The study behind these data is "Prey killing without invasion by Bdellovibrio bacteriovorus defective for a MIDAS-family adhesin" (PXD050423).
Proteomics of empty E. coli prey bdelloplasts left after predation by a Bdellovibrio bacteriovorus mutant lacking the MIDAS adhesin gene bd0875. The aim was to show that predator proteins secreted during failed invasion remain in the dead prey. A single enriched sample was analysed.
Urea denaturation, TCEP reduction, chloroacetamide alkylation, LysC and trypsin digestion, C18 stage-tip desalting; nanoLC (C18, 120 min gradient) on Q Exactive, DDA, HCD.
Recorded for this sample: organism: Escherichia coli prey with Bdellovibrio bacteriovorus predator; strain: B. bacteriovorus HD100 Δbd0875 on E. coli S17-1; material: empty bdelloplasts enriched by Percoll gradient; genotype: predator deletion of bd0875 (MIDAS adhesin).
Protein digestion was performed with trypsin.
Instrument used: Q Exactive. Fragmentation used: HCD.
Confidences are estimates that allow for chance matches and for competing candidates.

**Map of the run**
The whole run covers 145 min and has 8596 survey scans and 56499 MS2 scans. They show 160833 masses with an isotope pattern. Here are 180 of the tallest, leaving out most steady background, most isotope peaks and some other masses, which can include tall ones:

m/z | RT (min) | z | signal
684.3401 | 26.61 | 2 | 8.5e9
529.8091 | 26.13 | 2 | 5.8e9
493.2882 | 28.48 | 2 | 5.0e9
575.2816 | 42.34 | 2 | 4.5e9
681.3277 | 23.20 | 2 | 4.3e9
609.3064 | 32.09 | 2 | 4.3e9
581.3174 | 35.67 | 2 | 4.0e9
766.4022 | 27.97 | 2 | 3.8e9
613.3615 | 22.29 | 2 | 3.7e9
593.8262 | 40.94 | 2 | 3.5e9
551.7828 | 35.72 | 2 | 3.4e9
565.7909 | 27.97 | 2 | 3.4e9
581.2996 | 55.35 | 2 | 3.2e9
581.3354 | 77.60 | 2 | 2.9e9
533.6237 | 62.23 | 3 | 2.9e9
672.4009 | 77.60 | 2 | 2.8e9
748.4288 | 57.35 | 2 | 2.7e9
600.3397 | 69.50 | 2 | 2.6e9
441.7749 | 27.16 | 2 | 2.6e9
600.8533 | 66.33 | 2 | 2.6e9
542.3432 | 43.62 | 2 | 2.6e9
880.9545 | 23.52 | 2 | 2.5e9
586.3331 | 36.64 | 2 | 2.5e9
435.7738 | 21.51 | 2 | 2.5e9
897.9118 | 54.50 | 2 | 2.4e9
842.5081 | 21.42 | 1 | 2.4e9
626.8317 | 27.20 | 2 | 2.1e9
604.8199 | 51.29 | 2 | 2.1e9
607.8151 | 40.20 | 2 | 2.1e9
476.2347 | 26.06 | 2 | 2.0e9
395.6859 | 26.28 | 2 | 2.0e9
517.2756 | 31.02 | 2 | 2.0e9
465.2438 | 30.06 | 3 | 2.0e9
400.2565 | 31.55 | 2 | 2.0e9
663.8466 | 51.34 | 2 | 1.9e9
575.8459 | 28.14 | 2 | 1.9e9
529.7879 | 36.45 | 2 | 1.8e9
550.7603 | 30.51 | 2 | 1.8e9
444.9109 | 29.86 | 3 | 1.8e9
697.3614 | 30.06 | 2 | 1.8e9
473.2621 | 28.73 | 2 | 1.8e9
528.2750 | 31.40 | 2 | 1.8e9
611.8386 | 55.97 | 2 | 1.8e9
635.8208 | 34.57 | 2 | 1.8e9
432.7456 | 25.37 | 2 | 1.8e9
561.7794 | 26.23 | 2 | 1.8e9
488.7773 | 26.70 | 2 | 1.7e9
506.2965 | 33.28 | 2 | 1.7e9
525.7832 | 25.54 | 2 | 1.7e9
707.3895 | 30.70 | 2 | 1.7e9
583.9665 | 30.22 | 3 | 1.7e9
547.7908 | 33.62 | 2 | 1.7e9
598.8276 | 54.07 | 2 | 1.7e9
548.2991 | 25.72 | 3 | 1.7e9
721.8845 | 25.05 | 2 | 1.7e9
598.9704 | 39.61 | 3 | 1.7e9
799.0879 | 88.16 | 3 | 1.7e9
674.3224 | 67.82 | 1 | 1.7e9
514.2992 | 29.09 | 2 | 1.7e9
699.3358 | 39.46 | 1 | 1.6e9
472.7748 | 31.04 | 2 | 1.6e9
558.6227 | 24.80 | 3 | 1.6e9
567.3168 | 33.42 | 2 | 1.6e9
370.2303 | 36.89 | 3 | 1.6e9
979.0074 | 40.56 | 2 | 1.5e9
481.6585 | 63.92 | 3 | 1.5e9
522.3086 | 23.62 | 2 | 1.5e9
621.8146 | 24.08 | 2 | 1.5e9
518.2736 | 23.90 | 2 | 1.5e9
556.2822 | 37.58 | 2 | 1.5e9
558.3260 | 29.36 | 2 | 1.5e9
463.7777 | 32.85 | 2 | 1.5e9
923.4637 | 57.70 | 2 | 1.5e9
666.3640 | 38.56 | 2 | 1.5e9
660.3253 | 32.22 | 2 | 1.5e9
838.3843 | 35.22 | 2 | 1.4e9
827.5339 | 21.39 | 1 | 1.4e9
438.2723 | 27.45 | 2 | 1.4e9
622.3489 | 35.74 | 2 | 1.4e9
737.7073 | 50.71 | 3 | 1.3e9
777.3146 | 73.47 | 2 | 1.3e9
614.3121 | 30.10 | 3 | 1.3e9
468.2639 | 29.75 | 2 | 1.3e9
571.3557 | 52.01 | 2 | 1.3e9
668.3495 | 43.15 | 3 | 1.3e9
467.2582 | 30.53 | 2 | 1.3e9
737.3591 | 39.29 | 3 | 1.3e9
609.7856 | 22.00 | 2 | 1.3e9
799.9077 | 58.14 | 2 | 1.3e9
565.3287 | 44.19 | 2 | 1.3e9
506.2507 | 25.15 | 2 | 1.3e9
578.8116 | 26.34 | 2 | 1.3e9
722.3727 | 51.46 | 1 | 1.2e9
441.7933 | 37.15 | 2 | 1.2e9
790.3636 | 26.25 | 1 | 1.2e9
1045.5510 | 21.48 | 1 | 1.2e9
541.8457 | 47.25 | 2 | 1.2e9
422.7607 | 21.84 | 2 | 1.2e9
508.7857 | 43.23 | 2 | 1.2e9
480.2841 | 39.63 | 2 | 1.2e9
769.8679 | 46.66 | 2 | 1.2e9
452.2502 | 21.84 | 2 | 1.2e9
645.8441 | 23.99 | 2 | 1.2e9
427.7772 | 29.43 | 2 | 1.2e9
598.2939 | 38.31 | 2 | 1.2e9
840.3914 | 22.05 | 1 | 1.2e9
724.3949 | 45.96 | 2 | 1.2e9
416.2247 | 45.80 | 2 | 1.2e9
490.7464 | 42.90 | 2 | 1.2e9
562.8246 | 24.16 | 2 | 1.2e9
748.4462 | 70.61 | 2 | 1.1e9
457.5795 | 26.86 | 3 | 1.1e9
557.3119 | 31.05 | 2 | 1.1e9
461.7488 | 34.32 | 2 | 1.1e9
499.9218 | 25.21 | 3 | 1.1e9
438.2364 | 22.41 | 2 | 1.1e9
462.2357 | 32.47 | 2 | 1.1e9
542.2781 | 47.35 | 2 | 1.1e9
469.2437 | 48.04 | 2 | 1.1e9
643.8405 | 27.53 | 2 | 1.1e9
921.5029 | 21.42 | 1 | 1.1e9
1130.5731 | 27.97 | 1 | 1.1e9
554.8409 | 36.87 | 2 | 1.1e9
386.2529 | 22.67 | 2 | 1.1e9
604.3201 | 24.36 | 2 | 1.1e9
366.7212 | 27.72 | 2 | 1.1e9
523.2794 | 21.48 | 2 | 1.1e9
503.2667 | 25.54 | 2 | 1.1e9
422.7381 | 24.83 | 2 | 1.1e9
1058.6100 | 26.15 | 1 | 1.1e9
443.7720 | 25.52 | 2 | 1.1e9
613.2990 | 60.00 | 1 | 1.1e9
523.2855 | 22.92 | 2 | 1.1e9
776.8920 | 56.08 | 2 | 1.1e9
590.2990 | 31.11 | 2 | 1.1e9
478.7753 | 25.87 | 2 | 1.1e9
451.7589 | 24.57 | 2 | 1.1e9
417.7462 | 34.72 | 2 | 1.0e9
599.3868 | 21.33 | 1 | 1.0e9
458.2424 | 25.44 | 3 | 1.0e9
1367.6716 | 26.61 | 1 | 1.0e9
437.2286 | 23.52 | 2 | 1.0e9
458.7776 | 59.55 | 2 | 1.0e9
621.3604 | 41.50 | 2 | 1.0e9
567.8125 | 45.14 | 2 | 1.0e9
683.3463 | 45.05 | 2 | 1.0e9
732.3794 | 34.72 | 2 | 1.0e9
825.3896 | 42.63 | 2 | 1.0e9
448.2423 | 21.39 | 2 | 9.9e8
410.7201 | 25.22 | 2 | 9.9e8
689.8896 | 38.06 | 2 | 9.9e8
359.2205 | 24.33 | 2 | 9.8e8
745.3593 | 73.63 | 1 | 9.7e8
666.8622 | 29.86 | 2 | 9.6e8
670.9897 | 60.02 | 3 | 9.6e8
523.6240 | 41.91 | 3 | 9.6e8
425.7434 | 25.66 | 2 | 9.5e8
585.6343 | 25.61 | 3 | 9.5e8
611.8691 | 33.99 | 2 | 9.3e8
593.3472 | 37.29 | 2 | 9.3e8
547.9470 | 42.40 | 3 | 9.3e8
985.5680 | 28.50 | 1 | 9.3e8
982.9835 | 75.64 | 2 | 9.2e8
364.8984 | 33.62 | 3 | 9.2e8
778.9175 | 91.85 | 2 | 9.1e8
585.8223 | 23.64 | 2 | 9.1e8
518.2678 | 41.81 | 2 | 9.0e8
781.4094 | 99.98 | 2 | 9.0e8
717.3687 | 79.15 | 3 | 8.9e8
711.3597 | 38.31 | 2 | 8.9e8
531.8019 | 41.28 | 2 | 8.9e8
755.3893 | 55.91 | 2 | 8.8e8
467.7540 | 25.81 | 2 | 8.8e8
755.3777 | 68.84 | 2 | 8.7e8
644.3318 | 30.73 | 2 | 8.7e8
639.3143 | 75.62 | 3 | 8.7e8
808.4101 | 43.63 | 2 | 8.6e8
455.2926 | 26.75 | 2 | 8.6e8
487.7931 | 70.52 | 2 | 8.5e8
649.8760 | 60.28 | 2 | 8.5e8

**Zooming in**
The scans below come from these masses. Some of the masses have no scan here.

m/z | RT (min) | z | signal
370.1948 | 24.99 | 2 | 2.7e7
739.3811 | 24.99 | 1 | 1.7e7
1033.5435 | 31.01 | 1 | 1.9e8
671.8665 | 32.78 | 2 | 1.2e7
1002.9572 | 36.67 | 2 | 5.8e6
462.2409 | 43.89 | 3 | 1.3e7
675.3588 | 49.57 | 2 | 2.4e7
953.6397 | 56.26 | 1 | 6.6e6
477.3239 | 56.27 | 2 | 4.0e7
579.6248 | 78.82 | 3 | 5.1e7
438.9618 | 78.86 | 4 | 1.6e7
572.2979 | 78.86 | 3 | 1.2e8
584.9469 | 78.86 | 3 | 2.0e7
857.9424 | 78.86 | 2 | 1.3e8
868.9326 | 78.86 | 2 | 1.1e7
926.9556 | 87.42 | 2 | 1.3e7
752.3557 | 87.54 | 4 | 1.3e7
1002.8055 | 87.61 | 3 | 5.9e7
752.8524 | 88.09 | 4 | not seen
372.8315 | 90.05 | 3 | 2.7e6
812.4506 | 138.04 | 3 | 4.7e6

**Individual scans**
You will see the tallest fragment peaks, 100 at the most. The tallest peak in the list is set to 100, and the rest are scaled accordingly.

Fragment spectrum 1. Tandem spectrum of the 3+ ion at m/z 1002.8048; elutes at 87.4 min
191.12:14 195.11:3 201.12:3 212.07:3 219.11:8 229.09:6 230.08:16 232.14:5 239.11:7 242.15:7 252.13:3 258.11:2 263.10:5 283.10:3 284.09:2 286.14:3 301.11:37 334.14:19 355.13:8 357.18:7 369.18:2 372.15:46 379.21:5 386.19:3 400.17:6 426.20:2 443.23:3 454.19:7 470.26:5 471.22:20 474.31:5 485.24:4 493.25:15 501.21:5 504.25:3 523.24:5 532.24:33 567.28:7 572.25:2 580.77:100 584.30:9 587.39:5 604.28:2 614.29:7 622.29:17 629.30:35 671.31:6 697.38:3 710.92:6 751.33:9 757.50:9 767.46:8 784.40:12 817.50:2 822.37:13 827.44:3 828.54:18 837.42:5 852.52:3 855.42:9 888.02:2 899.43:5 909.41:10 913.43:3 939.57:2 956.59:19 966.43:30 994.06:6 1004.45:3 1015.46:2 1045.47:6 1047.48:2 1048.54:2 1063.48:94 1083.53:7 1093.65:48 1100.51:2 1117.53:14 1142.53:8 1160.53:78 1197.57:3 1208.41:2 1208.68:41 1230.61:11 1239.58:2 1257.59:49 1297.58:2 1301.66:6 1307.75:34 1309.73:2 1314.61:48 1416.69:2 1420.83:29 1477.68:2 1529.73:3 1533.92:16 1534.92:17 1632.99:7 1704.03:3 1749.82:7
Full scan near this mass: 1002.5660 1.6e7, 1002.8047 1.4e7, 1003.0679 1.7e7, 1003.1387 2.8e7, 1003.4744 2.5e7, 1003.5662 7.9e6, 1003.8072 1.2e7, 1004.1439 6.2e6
Peak labels: a2 191.12, int(PP) 195.11, b2 219.11, int(NN) 229.09, y2 232.14, int(TH) 239.11, int(GPP) 252.13, int(FD) 263.10, int(DLG) 286.14, b3 334.14, y3 379.21, int(THF) 386.19, int(HFD) 400.17, y4 493.25, int(THFD) 501.21, b5 504.25, y10-H2O²⁺ 523.24, y10²⁺ 532.24, y11-NH3²⁺ 572.25, y11²⁺ 580.77, y5-H2O 604.28, y5 622.29, y12²⁺ 629.30, y6 751.33, y7 822.37, a8 827.44, b8-H2O 837.42, b8 855.42, y8 909.41, y9 966.43, y10-H2O 1045.47, y10 1063.48, b10 1117.53, y11-H2O 1142.53, y11 1160.53, b11 1230.61, y12-H2O 1239.58, y12 1257.59, y13-NH3 1297.58, b12 1301.66, y13 1314.61, y14 1477.68, b14 1529.73, b16 1749.82
Candidates:
* AFDLGITHFDLANNYGPPPGSAEENFGR [99%]
Likely interfering peptide: NDAAVLLVDHQAGLLSLVR, charge 2, m/z 1002.57; its peaks: b2 230.08, b3 301.11, b4 372.15, b5 471.22, y4 474.31, b6 584.30, y5 587.39, y7 757.50, y8 828.54, y9 956.59, b10 1048.54, y10 1093.65, y11 1208.68, y12 1307.75, y13 1420.83, y14 1533.92, y15 1632.99

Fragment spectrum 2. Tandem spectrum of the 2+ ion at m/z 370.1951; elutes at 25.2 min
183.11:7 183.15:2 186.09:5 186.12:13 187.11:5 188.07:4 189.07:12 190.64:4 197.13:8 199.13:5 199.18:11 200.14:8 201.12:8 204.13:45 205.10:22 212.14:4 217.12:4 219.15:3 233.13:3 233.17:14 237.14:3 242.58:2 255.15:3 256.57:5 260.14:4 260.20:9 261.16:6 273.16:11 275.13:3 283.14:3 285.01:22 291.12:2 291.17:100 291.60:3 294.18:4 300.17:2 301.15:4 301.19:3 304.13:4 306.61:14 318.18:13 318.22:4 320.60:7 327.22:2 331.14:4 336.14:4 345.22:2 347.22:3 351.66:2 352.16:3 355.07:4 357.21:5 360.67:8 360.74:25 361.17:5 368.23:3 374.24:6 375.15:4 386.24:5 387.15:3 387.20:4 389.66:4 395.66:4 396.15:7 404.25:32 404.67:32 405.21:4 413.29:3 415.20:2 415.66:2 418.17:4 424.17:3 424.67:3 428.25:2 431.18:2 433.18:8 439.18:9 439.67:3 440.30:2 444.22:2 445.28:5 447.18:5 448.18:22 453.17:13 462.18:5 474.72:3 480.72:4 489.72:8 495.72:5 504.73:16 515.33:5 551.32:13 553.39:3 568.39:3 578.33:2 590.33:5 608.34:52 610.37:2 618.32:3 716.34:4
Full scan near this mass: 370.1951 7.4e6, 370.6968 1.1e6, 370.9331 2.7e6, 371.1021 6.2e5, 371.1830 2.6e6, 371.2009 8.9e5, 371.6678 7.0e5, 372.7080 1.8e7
Peak labels: y2-H2O 186.12, y2-NH3 187.11, b2 189.07, y2 204.13, y3-H2O 273.16, y3 291.17, int(GFL) 318.18, b3 336.14, y4-H2O 386.24, y4 404.25, int(GFLS) 405.21, y5 551.32, y6-H2O 590.33, y6 608.34
Candidates:
* MGFLSGK [99%]

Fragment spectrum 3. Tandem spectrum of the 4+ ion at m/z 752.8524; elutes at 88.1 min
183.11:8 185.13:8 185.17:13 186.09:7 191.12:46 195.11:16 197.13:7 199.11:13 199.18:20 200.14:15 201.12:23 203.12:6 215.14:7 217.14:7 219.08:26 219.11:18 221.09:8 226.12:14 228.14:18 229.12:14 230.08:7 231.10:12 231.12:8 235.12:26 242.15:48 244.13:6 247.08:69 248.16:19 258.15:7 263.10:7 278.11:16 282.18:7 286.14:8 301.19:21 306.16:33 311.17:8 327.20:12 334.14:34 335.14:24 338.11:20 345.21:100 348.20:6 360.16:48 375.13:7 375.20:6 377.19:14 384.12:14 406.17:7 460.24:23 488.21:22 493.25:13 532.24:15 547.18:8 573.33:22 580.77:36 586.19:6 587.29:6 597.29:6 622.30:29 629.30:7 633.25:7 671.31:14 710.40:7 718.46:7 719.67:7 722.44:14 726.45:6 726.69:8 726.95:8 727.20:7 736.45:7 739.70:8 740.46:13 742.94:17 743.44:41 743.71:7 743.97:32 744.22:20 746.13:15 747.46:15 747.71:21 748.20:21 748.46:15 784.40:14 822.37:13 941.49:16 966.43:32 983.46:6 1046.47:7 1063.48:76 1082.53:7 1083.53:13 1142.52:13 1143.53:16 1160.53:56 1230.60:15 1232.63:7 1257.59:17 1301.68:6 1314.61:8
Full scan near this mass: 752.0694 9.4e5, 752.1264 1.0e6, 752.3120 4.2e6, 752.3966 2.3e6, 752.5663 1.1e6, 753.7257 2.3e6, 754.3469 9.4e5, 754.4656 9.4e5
Peak labels: a2 191.12, b2 219.11, int(DLG) 286.14, b3 334.14, int(NYG) 335.14, y4 493.25, y10²⁺ 532.24, y11²⁺ 580.77, y5 622.30, y12²⁺ 629.30, y7 822.37, y9 966.43, y10-NH3 1046.47, y10 1063.48, y11-H2O 1142.52, y11-NH3 1143.53, y11 1160.53, b11 1230.60, y12 1257.59, y13 1314.61
Candidates:
* AFDLGITHFDLAN(deam)NYGPPPGSAEENFGR with an M+1 precursor [45%]
* AFDLGITHFDLANN(deam)YGPPPGSAEENFGR with an M+1 precursor [40%]

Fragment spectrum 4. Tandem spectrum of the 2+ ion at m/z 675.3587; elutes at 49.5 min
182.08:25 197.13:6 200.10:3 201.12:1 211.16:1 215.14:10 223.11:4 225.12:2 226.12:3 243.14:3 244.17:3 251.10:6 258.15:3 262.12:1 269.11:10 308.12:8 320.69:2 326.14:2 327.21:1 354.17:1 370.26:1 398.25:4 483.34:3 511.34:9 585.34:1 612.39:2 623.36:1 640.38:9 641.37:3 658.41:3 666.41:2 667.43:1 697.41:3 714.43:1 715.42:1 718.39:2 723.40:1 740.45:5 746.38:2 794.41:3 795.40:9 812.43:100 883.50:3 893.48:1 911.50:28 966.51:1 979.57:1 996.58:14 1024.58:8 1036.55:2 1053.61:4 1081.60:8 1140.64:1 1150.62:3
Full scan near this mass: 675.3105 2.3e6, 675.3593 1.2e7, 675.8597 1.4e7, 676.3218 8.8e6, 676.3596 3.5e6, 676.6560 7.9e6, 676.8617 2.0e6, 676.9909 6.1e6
Peak labels: y1 182.08, int(LE-CO) 215.14, int(LE-H2O) 225.12, int(LE) 243.14, y2-H2O 251.10, int(LGS) 258.15, y2 269.11, y3-H2O 308.12, b6²⁺ 320.69, y3 326.14, b3 327.21, a4 370.26, b4 398.25, a5 483.34, b5 511.34, a6 612.39, b6-NH3 623.36, b6 640.38, b7 697.41, b8-H2O 794.41, b8-NH3 795.40, b8 812.43, a9 883.50, b9-H2O 893.48, b9 911.50, a10 996.58, b10 1024.58, a11 1053.61, b11 1081.60, b12-H2O 1150.62
Candidates:
* RVAALEGDVLGSY [99%]

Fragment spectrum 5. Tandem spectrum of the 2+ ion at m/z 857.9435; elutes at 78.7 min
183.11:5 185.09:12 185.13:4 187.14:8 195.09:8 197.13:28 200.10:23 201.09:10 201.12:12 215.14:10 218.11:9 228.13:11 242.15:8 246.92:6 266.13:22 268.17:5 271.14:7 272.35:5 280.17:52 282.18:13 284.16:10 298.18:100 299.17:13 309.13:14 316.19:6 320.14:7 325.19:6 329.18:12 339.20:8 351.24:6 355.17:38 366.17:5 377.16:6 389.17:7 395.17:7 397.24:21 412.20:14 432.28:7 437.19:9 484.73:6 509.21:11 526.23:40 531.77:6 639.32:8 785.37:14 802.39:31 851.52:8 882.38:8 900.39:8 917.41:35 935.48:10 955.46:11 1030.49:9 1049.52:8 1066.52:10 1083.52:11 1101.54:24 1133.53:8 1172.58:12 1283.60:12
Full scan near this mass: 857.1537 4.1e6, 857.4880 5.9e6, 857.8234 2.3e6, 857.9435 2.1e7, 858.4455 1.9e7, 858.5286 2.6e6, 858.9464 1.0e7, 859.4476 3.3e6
Peak labels: int(TV-H2O) 183.11, int(AI) 185.13, a2 187.14, int(GH) 195.09, b2-H2O 197.13, y2-H2O 200.10, y2-NH3 201.09, int(TV) 201.12, b2 215.14, y2 218.11, int(VQ) 228.13, int(HQ) 266.13, int(QAA) 271.14, b3-H2O 298.18, int(VQA) 299.17, int(NGH) 309.13, b3 316.19, int(TVQ) 329.18, y3 355.17, y4-NH3 395.17, b4-H2O 397.24, y4 412.20, int(NGHQ) 437.19, y5-NH3 509.21, y5 526.23, y6 639.32, y7-NH3 785.37, y7 802.39, y8-NH3 900.39, y8 917.41, y9 1030.49, y10-H2O 1083.52, y10 1101.54, y11 1172.58, y12-NH3 1283.60
Candidates:
* ITTVQAAIDYINGHQA [99%]

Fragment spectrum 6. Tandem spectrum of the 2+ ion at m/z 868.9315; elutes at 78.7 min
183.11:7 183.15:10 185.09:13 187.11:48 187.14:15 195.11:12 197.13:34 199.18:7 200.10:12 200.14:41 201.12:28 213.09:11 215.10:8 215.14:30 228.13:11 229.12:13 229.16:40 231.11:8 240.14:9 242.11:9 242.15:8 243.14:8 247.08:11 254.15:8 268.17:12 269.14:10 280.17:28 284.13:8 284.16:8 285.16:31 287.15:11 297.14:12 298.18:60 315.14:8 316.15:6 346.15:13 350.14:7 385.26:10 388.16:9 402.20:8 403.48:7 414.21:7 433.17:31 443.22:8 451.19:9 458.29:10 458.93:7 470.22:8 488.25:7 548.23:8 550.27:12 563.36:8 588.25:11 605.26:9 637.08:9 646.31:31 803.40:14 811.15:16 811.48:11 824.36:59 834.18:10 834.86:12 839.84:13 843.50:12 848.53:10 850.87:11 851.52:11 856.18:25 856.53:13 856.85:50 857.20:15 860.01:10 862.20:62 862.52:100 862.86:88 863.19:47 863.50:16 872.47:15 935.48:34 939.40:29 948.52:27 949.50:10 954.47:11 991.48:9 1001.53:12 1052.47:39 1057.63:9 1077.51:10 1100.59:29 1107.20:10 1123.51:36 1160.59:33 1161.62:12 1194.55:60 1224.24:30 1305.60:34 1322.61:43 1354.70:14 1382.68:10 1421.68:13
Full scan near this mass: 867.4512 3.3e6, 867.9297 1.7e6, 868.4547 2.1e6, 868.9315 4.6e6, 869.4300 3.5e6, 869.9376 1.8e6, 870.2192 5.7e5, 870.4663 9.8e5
Compared with scan 5, this peptide measures about 21.98 Da heavier. Shared peaks include that scan's b2. Moved by the same mass: that scan's y8 to 939.40, y9 to 1052.47, y10 to 1123.51, y11 to 1194.55.
Peak labels: a2 187.14, b2-H2O 197.13, y2-H2O 200.10, b2 215.14, int(ING) 285.16, b3-H2O 298.18, b9 935.48, y8 939.40, y9 1052.47, y10 1123.51, y11 1194.55, y12-NH3 1305.60, y12 1322.61, a13 1354.70, b13 1382.68, y13 1421.68
Candidates:
* ITTVQAAIDYINGHQA plus a sodium ion in place of a proton (+21.982 Da), site not determined [90%]

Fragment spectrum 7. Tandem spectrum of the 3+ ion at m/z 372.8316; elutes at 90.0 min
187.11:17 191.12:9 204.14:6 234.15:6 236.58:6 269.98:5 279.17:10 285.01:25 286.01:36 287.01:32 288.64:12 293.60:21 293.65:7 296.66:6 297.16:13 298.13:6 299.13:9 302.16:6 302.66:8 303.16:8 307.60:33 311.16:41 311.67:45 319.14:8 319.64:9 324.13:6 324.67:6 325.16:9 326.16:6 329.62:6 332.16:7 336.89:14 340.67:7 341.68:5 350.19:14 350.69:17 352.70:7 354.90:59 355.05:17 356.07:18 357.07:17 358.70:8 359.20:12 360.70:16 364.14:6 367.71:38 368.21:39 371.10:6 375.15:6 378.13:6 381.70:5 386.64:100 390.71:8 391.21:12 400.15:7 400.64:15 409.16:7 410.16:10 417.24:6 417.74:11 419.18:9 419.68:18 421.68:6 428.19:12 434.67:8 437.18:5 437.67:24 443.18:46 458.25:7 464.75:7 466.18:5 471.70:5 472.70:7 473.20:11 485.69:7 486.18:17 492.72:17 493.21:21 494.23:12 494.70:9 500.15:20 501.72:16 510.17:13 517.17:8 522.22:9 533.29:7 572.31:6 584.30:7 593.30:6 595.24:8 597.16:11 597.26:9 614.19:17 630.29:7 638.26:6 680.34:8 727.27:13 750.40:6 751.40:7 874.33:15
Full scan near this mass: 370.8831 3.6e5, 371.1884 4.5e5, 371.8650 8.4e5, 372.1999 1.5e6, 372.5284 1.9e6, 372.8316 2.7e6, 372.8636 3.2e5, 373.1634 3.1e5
Peak labels: no assignments
Candidates: no confident match

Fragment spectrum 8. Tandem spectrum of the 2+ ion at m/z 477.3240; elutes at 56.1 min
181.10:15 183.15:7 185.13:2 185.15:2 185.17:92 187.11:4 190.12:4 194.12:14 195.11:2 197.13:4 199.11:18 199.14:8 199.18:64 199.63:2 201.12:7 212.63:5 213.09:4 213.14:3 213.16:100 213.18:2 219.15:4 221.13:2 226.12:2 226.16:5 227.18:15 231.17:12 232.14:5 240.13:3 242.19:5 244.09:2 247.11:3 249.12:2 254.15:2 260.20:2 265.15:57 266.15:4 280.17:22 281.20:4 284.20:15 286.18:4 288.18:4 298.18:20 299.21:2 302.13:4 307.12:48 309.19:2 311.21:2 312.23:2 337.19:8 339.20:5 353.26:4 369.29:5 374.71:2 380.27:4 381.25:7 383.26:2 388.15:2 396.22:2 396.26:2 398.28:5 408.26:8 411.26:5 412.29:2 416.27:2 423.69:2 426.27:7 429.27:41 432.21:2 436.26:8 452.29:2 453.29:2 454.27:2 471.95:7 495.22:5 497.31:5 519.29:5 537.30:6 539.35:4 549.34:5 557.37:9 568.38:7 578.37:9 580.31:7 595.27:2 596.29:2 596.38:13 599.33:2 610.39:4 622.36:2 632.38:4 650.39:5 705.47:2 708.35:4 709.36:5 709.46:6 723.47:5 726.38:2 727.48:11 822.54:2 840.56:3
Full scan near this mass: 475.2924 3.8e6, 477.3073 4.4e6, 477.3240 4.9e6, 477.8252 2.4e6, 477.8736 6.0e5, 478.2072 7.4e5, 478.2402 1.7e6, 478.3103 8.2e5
Peak labels: a2 199.18, y2-H2O 213.16, b2 227.18, y2 231.17, int(PTV-H2O) 280.17, b3 284.20, int(PTV) 298.18, int(GLK) 299.21, int(GLKP) 396.26, y4-H2O 411.26, int(LGLK) 412.29, int(KPTV) 426.27, y4 429.27, y5-H2O 539.35, y5 557.37, b7-H2O 705.47, y7-H2O 709.46, b7 723.47, y7 727.48, b8 822.54, y8 840.56
Candidates:
* ILGLKPTVI [99%]

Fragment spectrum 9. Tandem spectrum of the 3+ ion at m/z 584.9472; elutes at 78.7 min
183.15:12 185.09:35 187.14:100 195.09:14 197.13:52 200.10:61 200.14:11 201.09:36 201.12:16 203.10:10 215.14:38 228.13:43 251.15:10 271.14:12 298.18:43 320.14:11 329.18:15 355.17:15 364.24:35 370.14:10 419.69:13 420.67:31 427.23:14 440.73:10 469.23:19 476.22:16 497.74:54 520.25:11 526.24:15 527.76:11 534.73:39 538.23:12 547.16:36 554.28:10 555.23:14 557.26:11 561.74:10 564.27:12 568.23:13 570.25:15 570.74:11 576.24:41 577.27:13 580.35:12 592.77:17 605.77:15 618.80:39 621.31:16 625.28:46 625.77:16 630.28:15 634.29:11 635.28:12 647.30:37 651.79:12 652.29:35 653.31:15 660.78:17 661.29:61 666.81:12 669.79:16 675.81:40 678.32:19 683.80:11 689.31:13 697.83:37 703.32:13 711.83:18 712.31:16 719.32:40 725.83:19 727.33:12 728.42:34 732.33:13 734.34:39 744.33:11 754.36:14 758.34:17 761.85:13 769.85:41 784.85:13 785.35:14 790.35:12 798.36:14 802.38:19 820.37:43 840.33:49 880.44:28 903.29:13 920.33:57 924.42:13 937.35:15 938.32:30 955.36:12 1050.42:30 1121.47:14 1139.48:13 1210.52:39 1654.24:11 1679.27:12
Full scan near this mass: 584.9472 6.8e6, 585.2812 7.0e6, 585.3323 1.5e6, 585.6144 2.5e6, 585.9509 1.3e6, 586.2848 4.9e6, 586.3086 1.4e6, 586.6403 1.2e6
Relative to scan 5, the neutral mass is about 37.95 Da heavier. Recurring here: that scan's b2, y3, y5 and y7. Shifted by that mass: that scan's y8 to 955.36, y10 to 1139.48, y11 to 1210.52.
Peak labels: a2 187.14, b2-H2O 197.13, y2-H2O 200.10, y2-NH3 201.09, b2 215.14, int(QAA) 271.14, b3-H2O 298.18, int(TVQ) 329.18, y3 355.17, y5 526.24, y9²⁺ 534.73, y10²⁺ 570.25, y11²⁺ 605.77, y12-H2O²⁺ 660.78, y12-NH3²⁺ 661.29, y12²⁺ 669.79, y13²⁺ 719.32, y14²⁺ 769.85, y7-NH3 785.35, y7 802.38, y15²⁺ 820.37, y8-H2O 937.35, y8-NH3 938.32, y8 955.36, y9-H2O 1050.42, y10-H2O 1121.47, y10 1139.48, y11 1210.52
Candidates:
* ITTVQAAIDYINGHQA and a calcium ion in place of two protons (+37.947 Da), position not fixed by the fragments [90%]

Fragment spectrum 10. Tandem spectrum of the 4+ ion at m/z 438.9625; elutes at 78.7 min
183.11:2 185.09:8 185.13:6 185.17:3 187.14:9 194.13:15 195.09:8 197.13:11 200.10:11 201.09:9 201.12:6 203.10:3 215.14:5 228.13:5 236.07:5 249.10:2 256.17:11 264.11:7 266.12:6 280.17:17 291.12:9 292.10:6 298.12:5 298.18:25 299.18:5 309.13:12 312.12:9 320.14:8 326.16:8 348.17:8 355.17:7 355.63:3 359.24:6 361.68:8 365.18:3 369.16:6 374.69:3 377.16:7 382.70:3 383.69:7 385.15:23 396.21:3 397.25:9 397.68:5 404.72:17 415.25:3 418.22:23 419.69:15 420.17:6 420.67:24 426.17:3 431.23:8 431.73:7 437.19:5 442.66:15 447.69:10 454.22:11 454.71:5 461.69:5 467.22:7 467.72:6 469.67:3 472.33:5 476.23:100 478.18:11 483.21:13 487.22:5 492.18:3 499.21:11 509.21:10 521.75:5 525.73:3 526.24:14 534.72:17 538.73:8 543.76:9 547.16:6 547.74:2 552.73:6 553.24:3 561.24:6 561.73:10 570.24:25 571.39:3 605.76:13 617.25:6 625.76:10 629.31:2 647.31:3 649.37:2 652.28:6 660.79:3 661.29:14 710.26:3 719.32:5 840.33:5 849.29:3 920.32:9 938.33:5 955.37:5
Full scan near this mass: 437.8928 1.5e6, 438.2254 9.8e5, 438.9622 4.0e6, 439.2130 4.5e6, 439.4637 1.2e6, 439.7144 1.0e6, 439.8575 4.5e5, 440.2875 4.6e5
Same neutral mass and time as scan 9, whose b2, y3, y5, y8, y9²⁺, y10²⁺, y11²⁺ and y13²⁺ recur. So it is probably the same peptide, although on its own this scan gives no match.
Peak labels: no assignments
Candidates: unassigned

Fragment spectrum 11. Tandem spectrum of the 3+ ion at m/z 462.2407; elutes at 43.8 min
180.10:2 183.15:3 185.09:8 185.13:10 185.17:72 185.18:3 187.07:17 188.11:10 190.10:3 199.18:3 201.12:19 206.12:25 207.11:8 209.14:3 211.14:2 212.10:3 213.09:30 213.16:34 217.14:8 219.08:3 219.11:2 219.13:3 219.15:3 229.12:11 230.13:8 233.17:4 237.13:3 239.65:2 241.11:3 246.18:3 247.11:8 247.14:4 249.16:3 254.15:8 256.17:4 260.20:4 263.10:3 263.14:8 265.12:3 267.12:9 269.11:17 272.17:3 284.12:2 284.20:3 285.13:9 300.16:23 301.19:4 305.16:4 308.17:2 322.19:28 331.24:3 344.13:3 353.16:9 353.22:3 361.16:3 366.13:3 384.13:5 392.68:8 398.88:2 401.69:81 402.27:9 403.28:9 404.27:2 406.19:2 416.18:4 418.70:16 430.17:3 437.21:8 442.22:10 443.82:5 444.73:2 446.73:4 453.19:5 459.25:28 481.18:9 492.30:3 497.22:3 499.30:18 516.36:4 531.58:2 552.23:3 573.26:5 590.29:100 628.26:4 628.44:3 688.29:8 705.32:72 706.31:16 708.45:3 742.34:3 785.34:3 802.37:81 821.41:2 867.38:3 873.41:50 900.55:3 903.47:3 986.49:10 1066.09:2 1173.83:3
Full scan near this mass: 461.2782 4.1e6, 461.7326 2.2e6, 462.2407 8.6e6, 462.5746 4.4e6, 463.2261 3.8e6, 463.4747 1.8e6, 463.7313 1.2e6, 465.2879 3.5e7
Peak labels: int(PD-CO) 185.09, int(IA) 185.13, int(IV-CO) 185.17, b2 187.07, int(DI-CO) 201.12, int(PD) 213.09, int(IV) 213.16, int(DI) 229.12, y3²⁺ 230.13, int(MH-CO) 241.11, int(MH) 269.11, int(APD) 284.12, int(VIA) 284.20, int(HF) 285.13, b3 300.16, y2-NH3 305.16, y2 322.19, int(PDM) 344.13, y5²⁺ 353.16, int(DMH) 384.13, y6-H2O²⁺ 392.68, y6²⁺ 401.69, int(MHF) 416.18, y7²⁺ 437.21, y3-NH3 442.22, y3 459.25, int(PDMH) 481.18, y4-NH3 573.26, y4 590.29, int(PDMHF) 628.26, y5-NH3 688.29, y5 705.32, y6-NH3 785.34, y6 802.37, y7 873.41, y8 986.49
Candidates:
* ADIVIAPDMHFR [99%]

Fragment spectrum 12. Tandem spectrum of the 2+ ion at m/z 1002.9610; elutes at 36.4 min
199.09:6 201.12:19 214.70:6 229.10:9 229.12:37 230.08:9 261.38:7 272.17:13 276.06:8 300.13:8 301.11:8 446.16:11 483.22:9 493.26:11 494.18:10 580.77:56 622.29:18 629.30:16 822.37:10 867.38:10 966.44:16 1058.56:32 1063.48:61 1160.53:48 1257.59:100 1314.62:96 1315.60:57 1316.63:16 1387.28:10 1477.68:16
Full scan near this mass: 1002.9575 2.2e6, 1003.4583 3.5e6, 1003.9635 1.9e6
Relative to scan 1, this peptide measures about 1001.49 Da lighter. The peaks in common include that scan's y9, y10, y11, y11²⁺, y12, y12²⁺, y13 and y14. Moved by the same mass: scan 1's b11 to 229.12 (b2 here).
Peak labels: a2 201.12, b2 229.12, int(ANN) 300.13, y4 493.26, y11²⁺ 580.77, y5 622.29, y12²⁺ 629.30, y7 822.37, y9 966.44, y10 1063.48, y11 1160.53, y12 1257.59, y13 1314.62, y14 1477.68
Candidates:
* DLANNYGPPPGSAEENFGR [99%]

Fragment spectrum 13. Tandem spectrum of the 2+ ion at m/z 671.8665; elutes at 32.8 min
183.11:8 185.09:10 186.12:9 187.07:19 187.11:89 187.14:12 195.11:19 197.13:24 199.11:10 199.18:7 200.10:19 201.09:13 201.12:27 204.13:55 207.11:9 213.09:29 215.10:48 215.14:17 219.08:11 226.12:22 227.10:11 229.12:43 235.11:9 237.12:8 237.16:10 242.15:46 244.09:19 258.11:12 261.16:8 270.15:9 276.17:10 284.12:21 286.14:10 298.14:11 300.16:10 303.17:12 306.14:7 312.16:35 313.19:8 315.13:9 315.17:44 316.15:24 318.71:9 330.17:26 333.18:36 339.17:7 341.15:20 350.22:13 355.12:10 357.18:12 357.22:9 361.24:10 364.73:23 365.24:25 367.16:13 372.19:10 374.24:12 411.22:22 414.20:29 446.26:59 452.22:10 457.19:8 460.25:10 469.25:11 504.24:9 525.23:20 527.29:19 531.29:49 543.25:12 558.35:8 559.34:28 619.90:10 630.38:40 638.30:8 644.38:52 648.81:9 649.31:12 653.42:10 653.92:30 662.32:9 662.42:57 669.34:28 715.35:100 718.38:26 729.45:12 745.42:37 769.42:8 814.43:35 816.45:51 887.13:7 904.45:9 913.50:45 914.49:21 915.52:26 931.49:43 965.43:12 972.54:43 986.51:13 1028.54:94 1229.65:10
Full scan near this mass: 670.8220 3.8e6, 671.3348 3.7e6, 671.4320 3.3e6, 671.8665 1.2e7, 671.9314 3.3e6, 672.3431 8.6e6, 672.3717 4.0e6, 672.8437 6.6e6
Peak labels: y2-H2O 186.12, y2-NH3 187.11, y2 204.13, b3 242.15, int(EGG) 244.09, int(GAE) 258.11, int(GEV) 286.14, int(EVA) 300.16, int(GAEG) 315.13, y3-H2O 315.17, y3-NH3 316.15, y3 333.18, int(GEVA) 357.18, y4 446.26, y5 559.34, y6 630.38, y7 729.45, y9 915.52, y10 972.54
Candidates:
* LGAEGGEVAIIEGK [99%]

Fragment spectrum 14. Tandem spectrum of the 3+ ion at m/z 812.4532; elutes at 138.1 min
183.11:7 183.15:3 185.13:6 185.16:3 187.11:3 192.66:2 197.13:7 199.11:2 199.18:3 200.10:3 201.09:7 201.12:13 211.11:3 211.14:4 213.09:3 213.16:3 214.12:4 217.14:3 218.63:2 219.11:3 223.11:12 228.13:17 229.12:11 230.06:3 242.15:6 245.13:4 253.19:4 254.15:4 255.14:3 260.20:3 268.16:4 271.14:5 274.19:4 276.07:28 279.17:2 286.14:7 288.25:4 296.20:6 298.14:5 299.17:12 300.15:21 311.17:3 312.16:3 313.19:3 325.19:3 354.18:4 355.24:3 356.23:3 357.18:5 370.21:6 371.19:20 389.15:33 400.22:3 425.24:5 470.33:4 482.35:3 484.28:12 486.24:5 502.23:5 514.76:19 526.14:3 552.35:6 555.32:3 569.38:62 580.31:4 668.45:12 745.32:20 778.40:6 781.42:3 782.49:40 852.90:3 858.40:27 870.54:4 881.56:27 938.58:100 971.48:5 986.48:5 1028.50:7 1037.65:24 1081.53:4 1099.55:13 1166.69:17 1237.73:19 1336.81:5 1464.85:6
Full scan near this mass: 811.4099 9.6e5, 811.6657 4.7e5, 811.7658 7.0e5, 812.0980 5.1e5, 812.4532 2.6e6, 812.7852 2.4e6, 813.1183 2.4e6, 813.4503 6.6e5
Peak labels: int(IA) 185.13, int(VP) 197.13, int(AE) 201.09, int(DL-CO) 201.12, int(VN) 214.12, int(GAV) 228.13, int(DL) 229.12, int(IGA) 242.15, int(GVN) 271.14, y2 274.19, b2 276.07, int(DGI) 286.14, int(VPV) 296.20, int(GAVA) 299.17, int(IAD) 300.15, int(NVP) 311.17, int(VNV) 313.19, int(IIGA) 355.24, y3-NH3 356.23, int(IADG) 357.18, int(VGVN) 370.21, int(AVAE) 371.19, b3 389.15, b4 502.23, y5-NH3 552.35, y5 569.38, y6 668.45, b7 745.32, y7 782.49, b8 858.40, y8 881.56, y9 938.58, b9 971.48, b10 1028.50, y10 1037.65, b11-H2O 1081.53, b11 1099.55, y11 1166.69, y12 1237.73, y15 1464.85
Candidates:
* C(cam)DLIADGIIGAVAEVGVNVPVVVR [99%]

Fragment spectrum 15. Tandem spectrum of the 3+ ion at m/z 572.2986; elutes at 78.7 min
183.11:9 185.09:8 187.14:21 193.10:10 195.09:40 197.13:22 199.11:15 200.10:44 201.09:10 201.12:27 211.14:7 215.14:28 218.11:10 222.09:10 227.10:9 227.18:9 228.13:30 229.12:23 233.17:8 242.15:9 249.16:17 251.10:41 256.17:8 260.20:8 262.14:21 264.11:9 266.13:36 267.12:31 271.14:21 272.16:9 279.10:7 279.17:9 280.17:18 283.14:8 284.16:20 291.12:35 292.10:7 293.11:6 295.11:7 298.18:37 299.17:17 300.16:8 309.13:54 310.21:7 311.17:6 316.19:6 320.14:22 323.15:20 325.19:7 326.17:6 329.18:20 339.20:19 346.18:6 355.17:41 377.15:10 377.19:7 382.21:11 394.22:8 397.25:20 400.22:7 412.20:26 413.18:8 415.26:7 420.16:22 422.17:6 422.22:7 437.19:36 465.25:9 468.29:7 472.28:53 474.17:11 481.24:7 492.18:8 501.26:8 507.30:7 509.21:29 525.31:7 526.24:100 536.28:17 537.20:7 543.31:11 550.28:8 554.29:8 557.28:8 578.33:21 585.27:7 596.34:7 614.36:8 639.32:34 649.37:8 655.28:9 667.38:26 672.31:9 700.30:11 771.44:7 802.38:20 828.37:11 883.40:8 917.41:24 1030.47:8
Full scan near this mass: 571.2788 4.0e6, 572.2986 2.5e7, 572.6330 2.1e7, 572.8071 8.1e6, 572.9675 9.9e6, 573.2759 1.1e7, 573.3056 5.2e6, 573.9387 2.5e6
The same neutral mass as scan 5, at another charge and at about the same time. Shared peaks include that scan's b3, y2, y3, y4, y5, y6, y7 and y8.
Peak labels: a2 187.14, b2-H2O 197.13, y2-H2O 200.10, y2-NH3 201.09, b2 215.14, y2 218.11, int(AAI) 256.17, int(QAA) 271.14, b3-H2O 298.18, int(VQA) 299.17, int(AID) 300.16, int(NGH) 309.13, int(TVQ-H2O) 311.17, b3 316.19, int(GHQ) 323.15, int(TVQ) 329.18, y3 355.17, b4-H2O 397.25, int(TVQA) 400.22, y4 412.20, b4 415.26, y5-NH3 509.21, b5-H2O 525.31, y5 526.24, b5 543.31, b6-H2O 596.34, b6 614.36, y6 639.32, b7-H2O 667.38, y7 802.38, y8 917.41
Candidates:
* ITTVQAAIDYINGHQA [99%]

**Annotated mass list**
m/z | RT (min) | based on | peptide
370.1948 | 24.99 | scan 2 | MGFLSGK
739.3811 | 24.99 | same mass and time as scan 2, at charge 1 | MGFLSGK
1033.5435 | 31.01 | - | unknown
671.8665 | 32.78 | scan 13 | LGAEGGEVAIIEGK
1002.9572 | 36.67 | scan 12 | DLANNYGPPPGSAEENFGR
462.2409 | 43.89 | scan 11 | ADIVIAPDMHFR
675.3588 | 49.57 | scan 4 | RVAALEGDVLGSY
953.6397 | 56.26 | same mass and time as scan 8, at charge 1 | ILGLKPTVI
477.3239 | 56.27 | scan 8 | ILGLKPTVI
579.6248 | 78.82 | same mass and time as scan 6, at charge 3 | ITTVQAAIDYINGHQA, carrying a sodium ion in place of a proton (+21.982 Da) at an undetermined site
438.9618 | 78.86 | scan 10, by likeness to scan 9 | ITTVQAAIDYINGHQA plus a calcium ion in place of two protons (+37.947 Da), site not determined
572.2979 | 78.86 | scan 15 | ITTVQAAIDYINGHQA
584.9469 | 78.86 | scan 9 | ITTVQAAIDYINGHQA and a calcium ion in place of two protons (+37.947 Da), position not fixed by the fragments
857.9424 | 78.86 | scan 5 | ITTVQAAIDYINGHQA
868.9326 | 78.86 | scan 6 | ITTVQAAIDYINGHQA, carrying a sodium ion in place of a proton (+21.982 Da) at an undetermined site
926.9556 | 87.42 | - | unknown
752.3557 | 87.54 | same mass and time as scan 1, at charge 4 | AFDLGITHFDLANNYGPPPGSAEENFGR
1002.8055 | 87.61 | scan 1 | AFDLGITHFDLANNYGPPPGSAEENFGR
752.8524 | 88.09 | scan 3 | AFDLGITHFDLAN(deam)NYGPPPGSAEENFGR with an M+1 precursor (uncertain)
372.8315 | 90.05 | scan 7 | unknown
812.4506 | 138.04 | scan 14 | C(cam)DLIADGIIGAVAEVGVNVPVVVR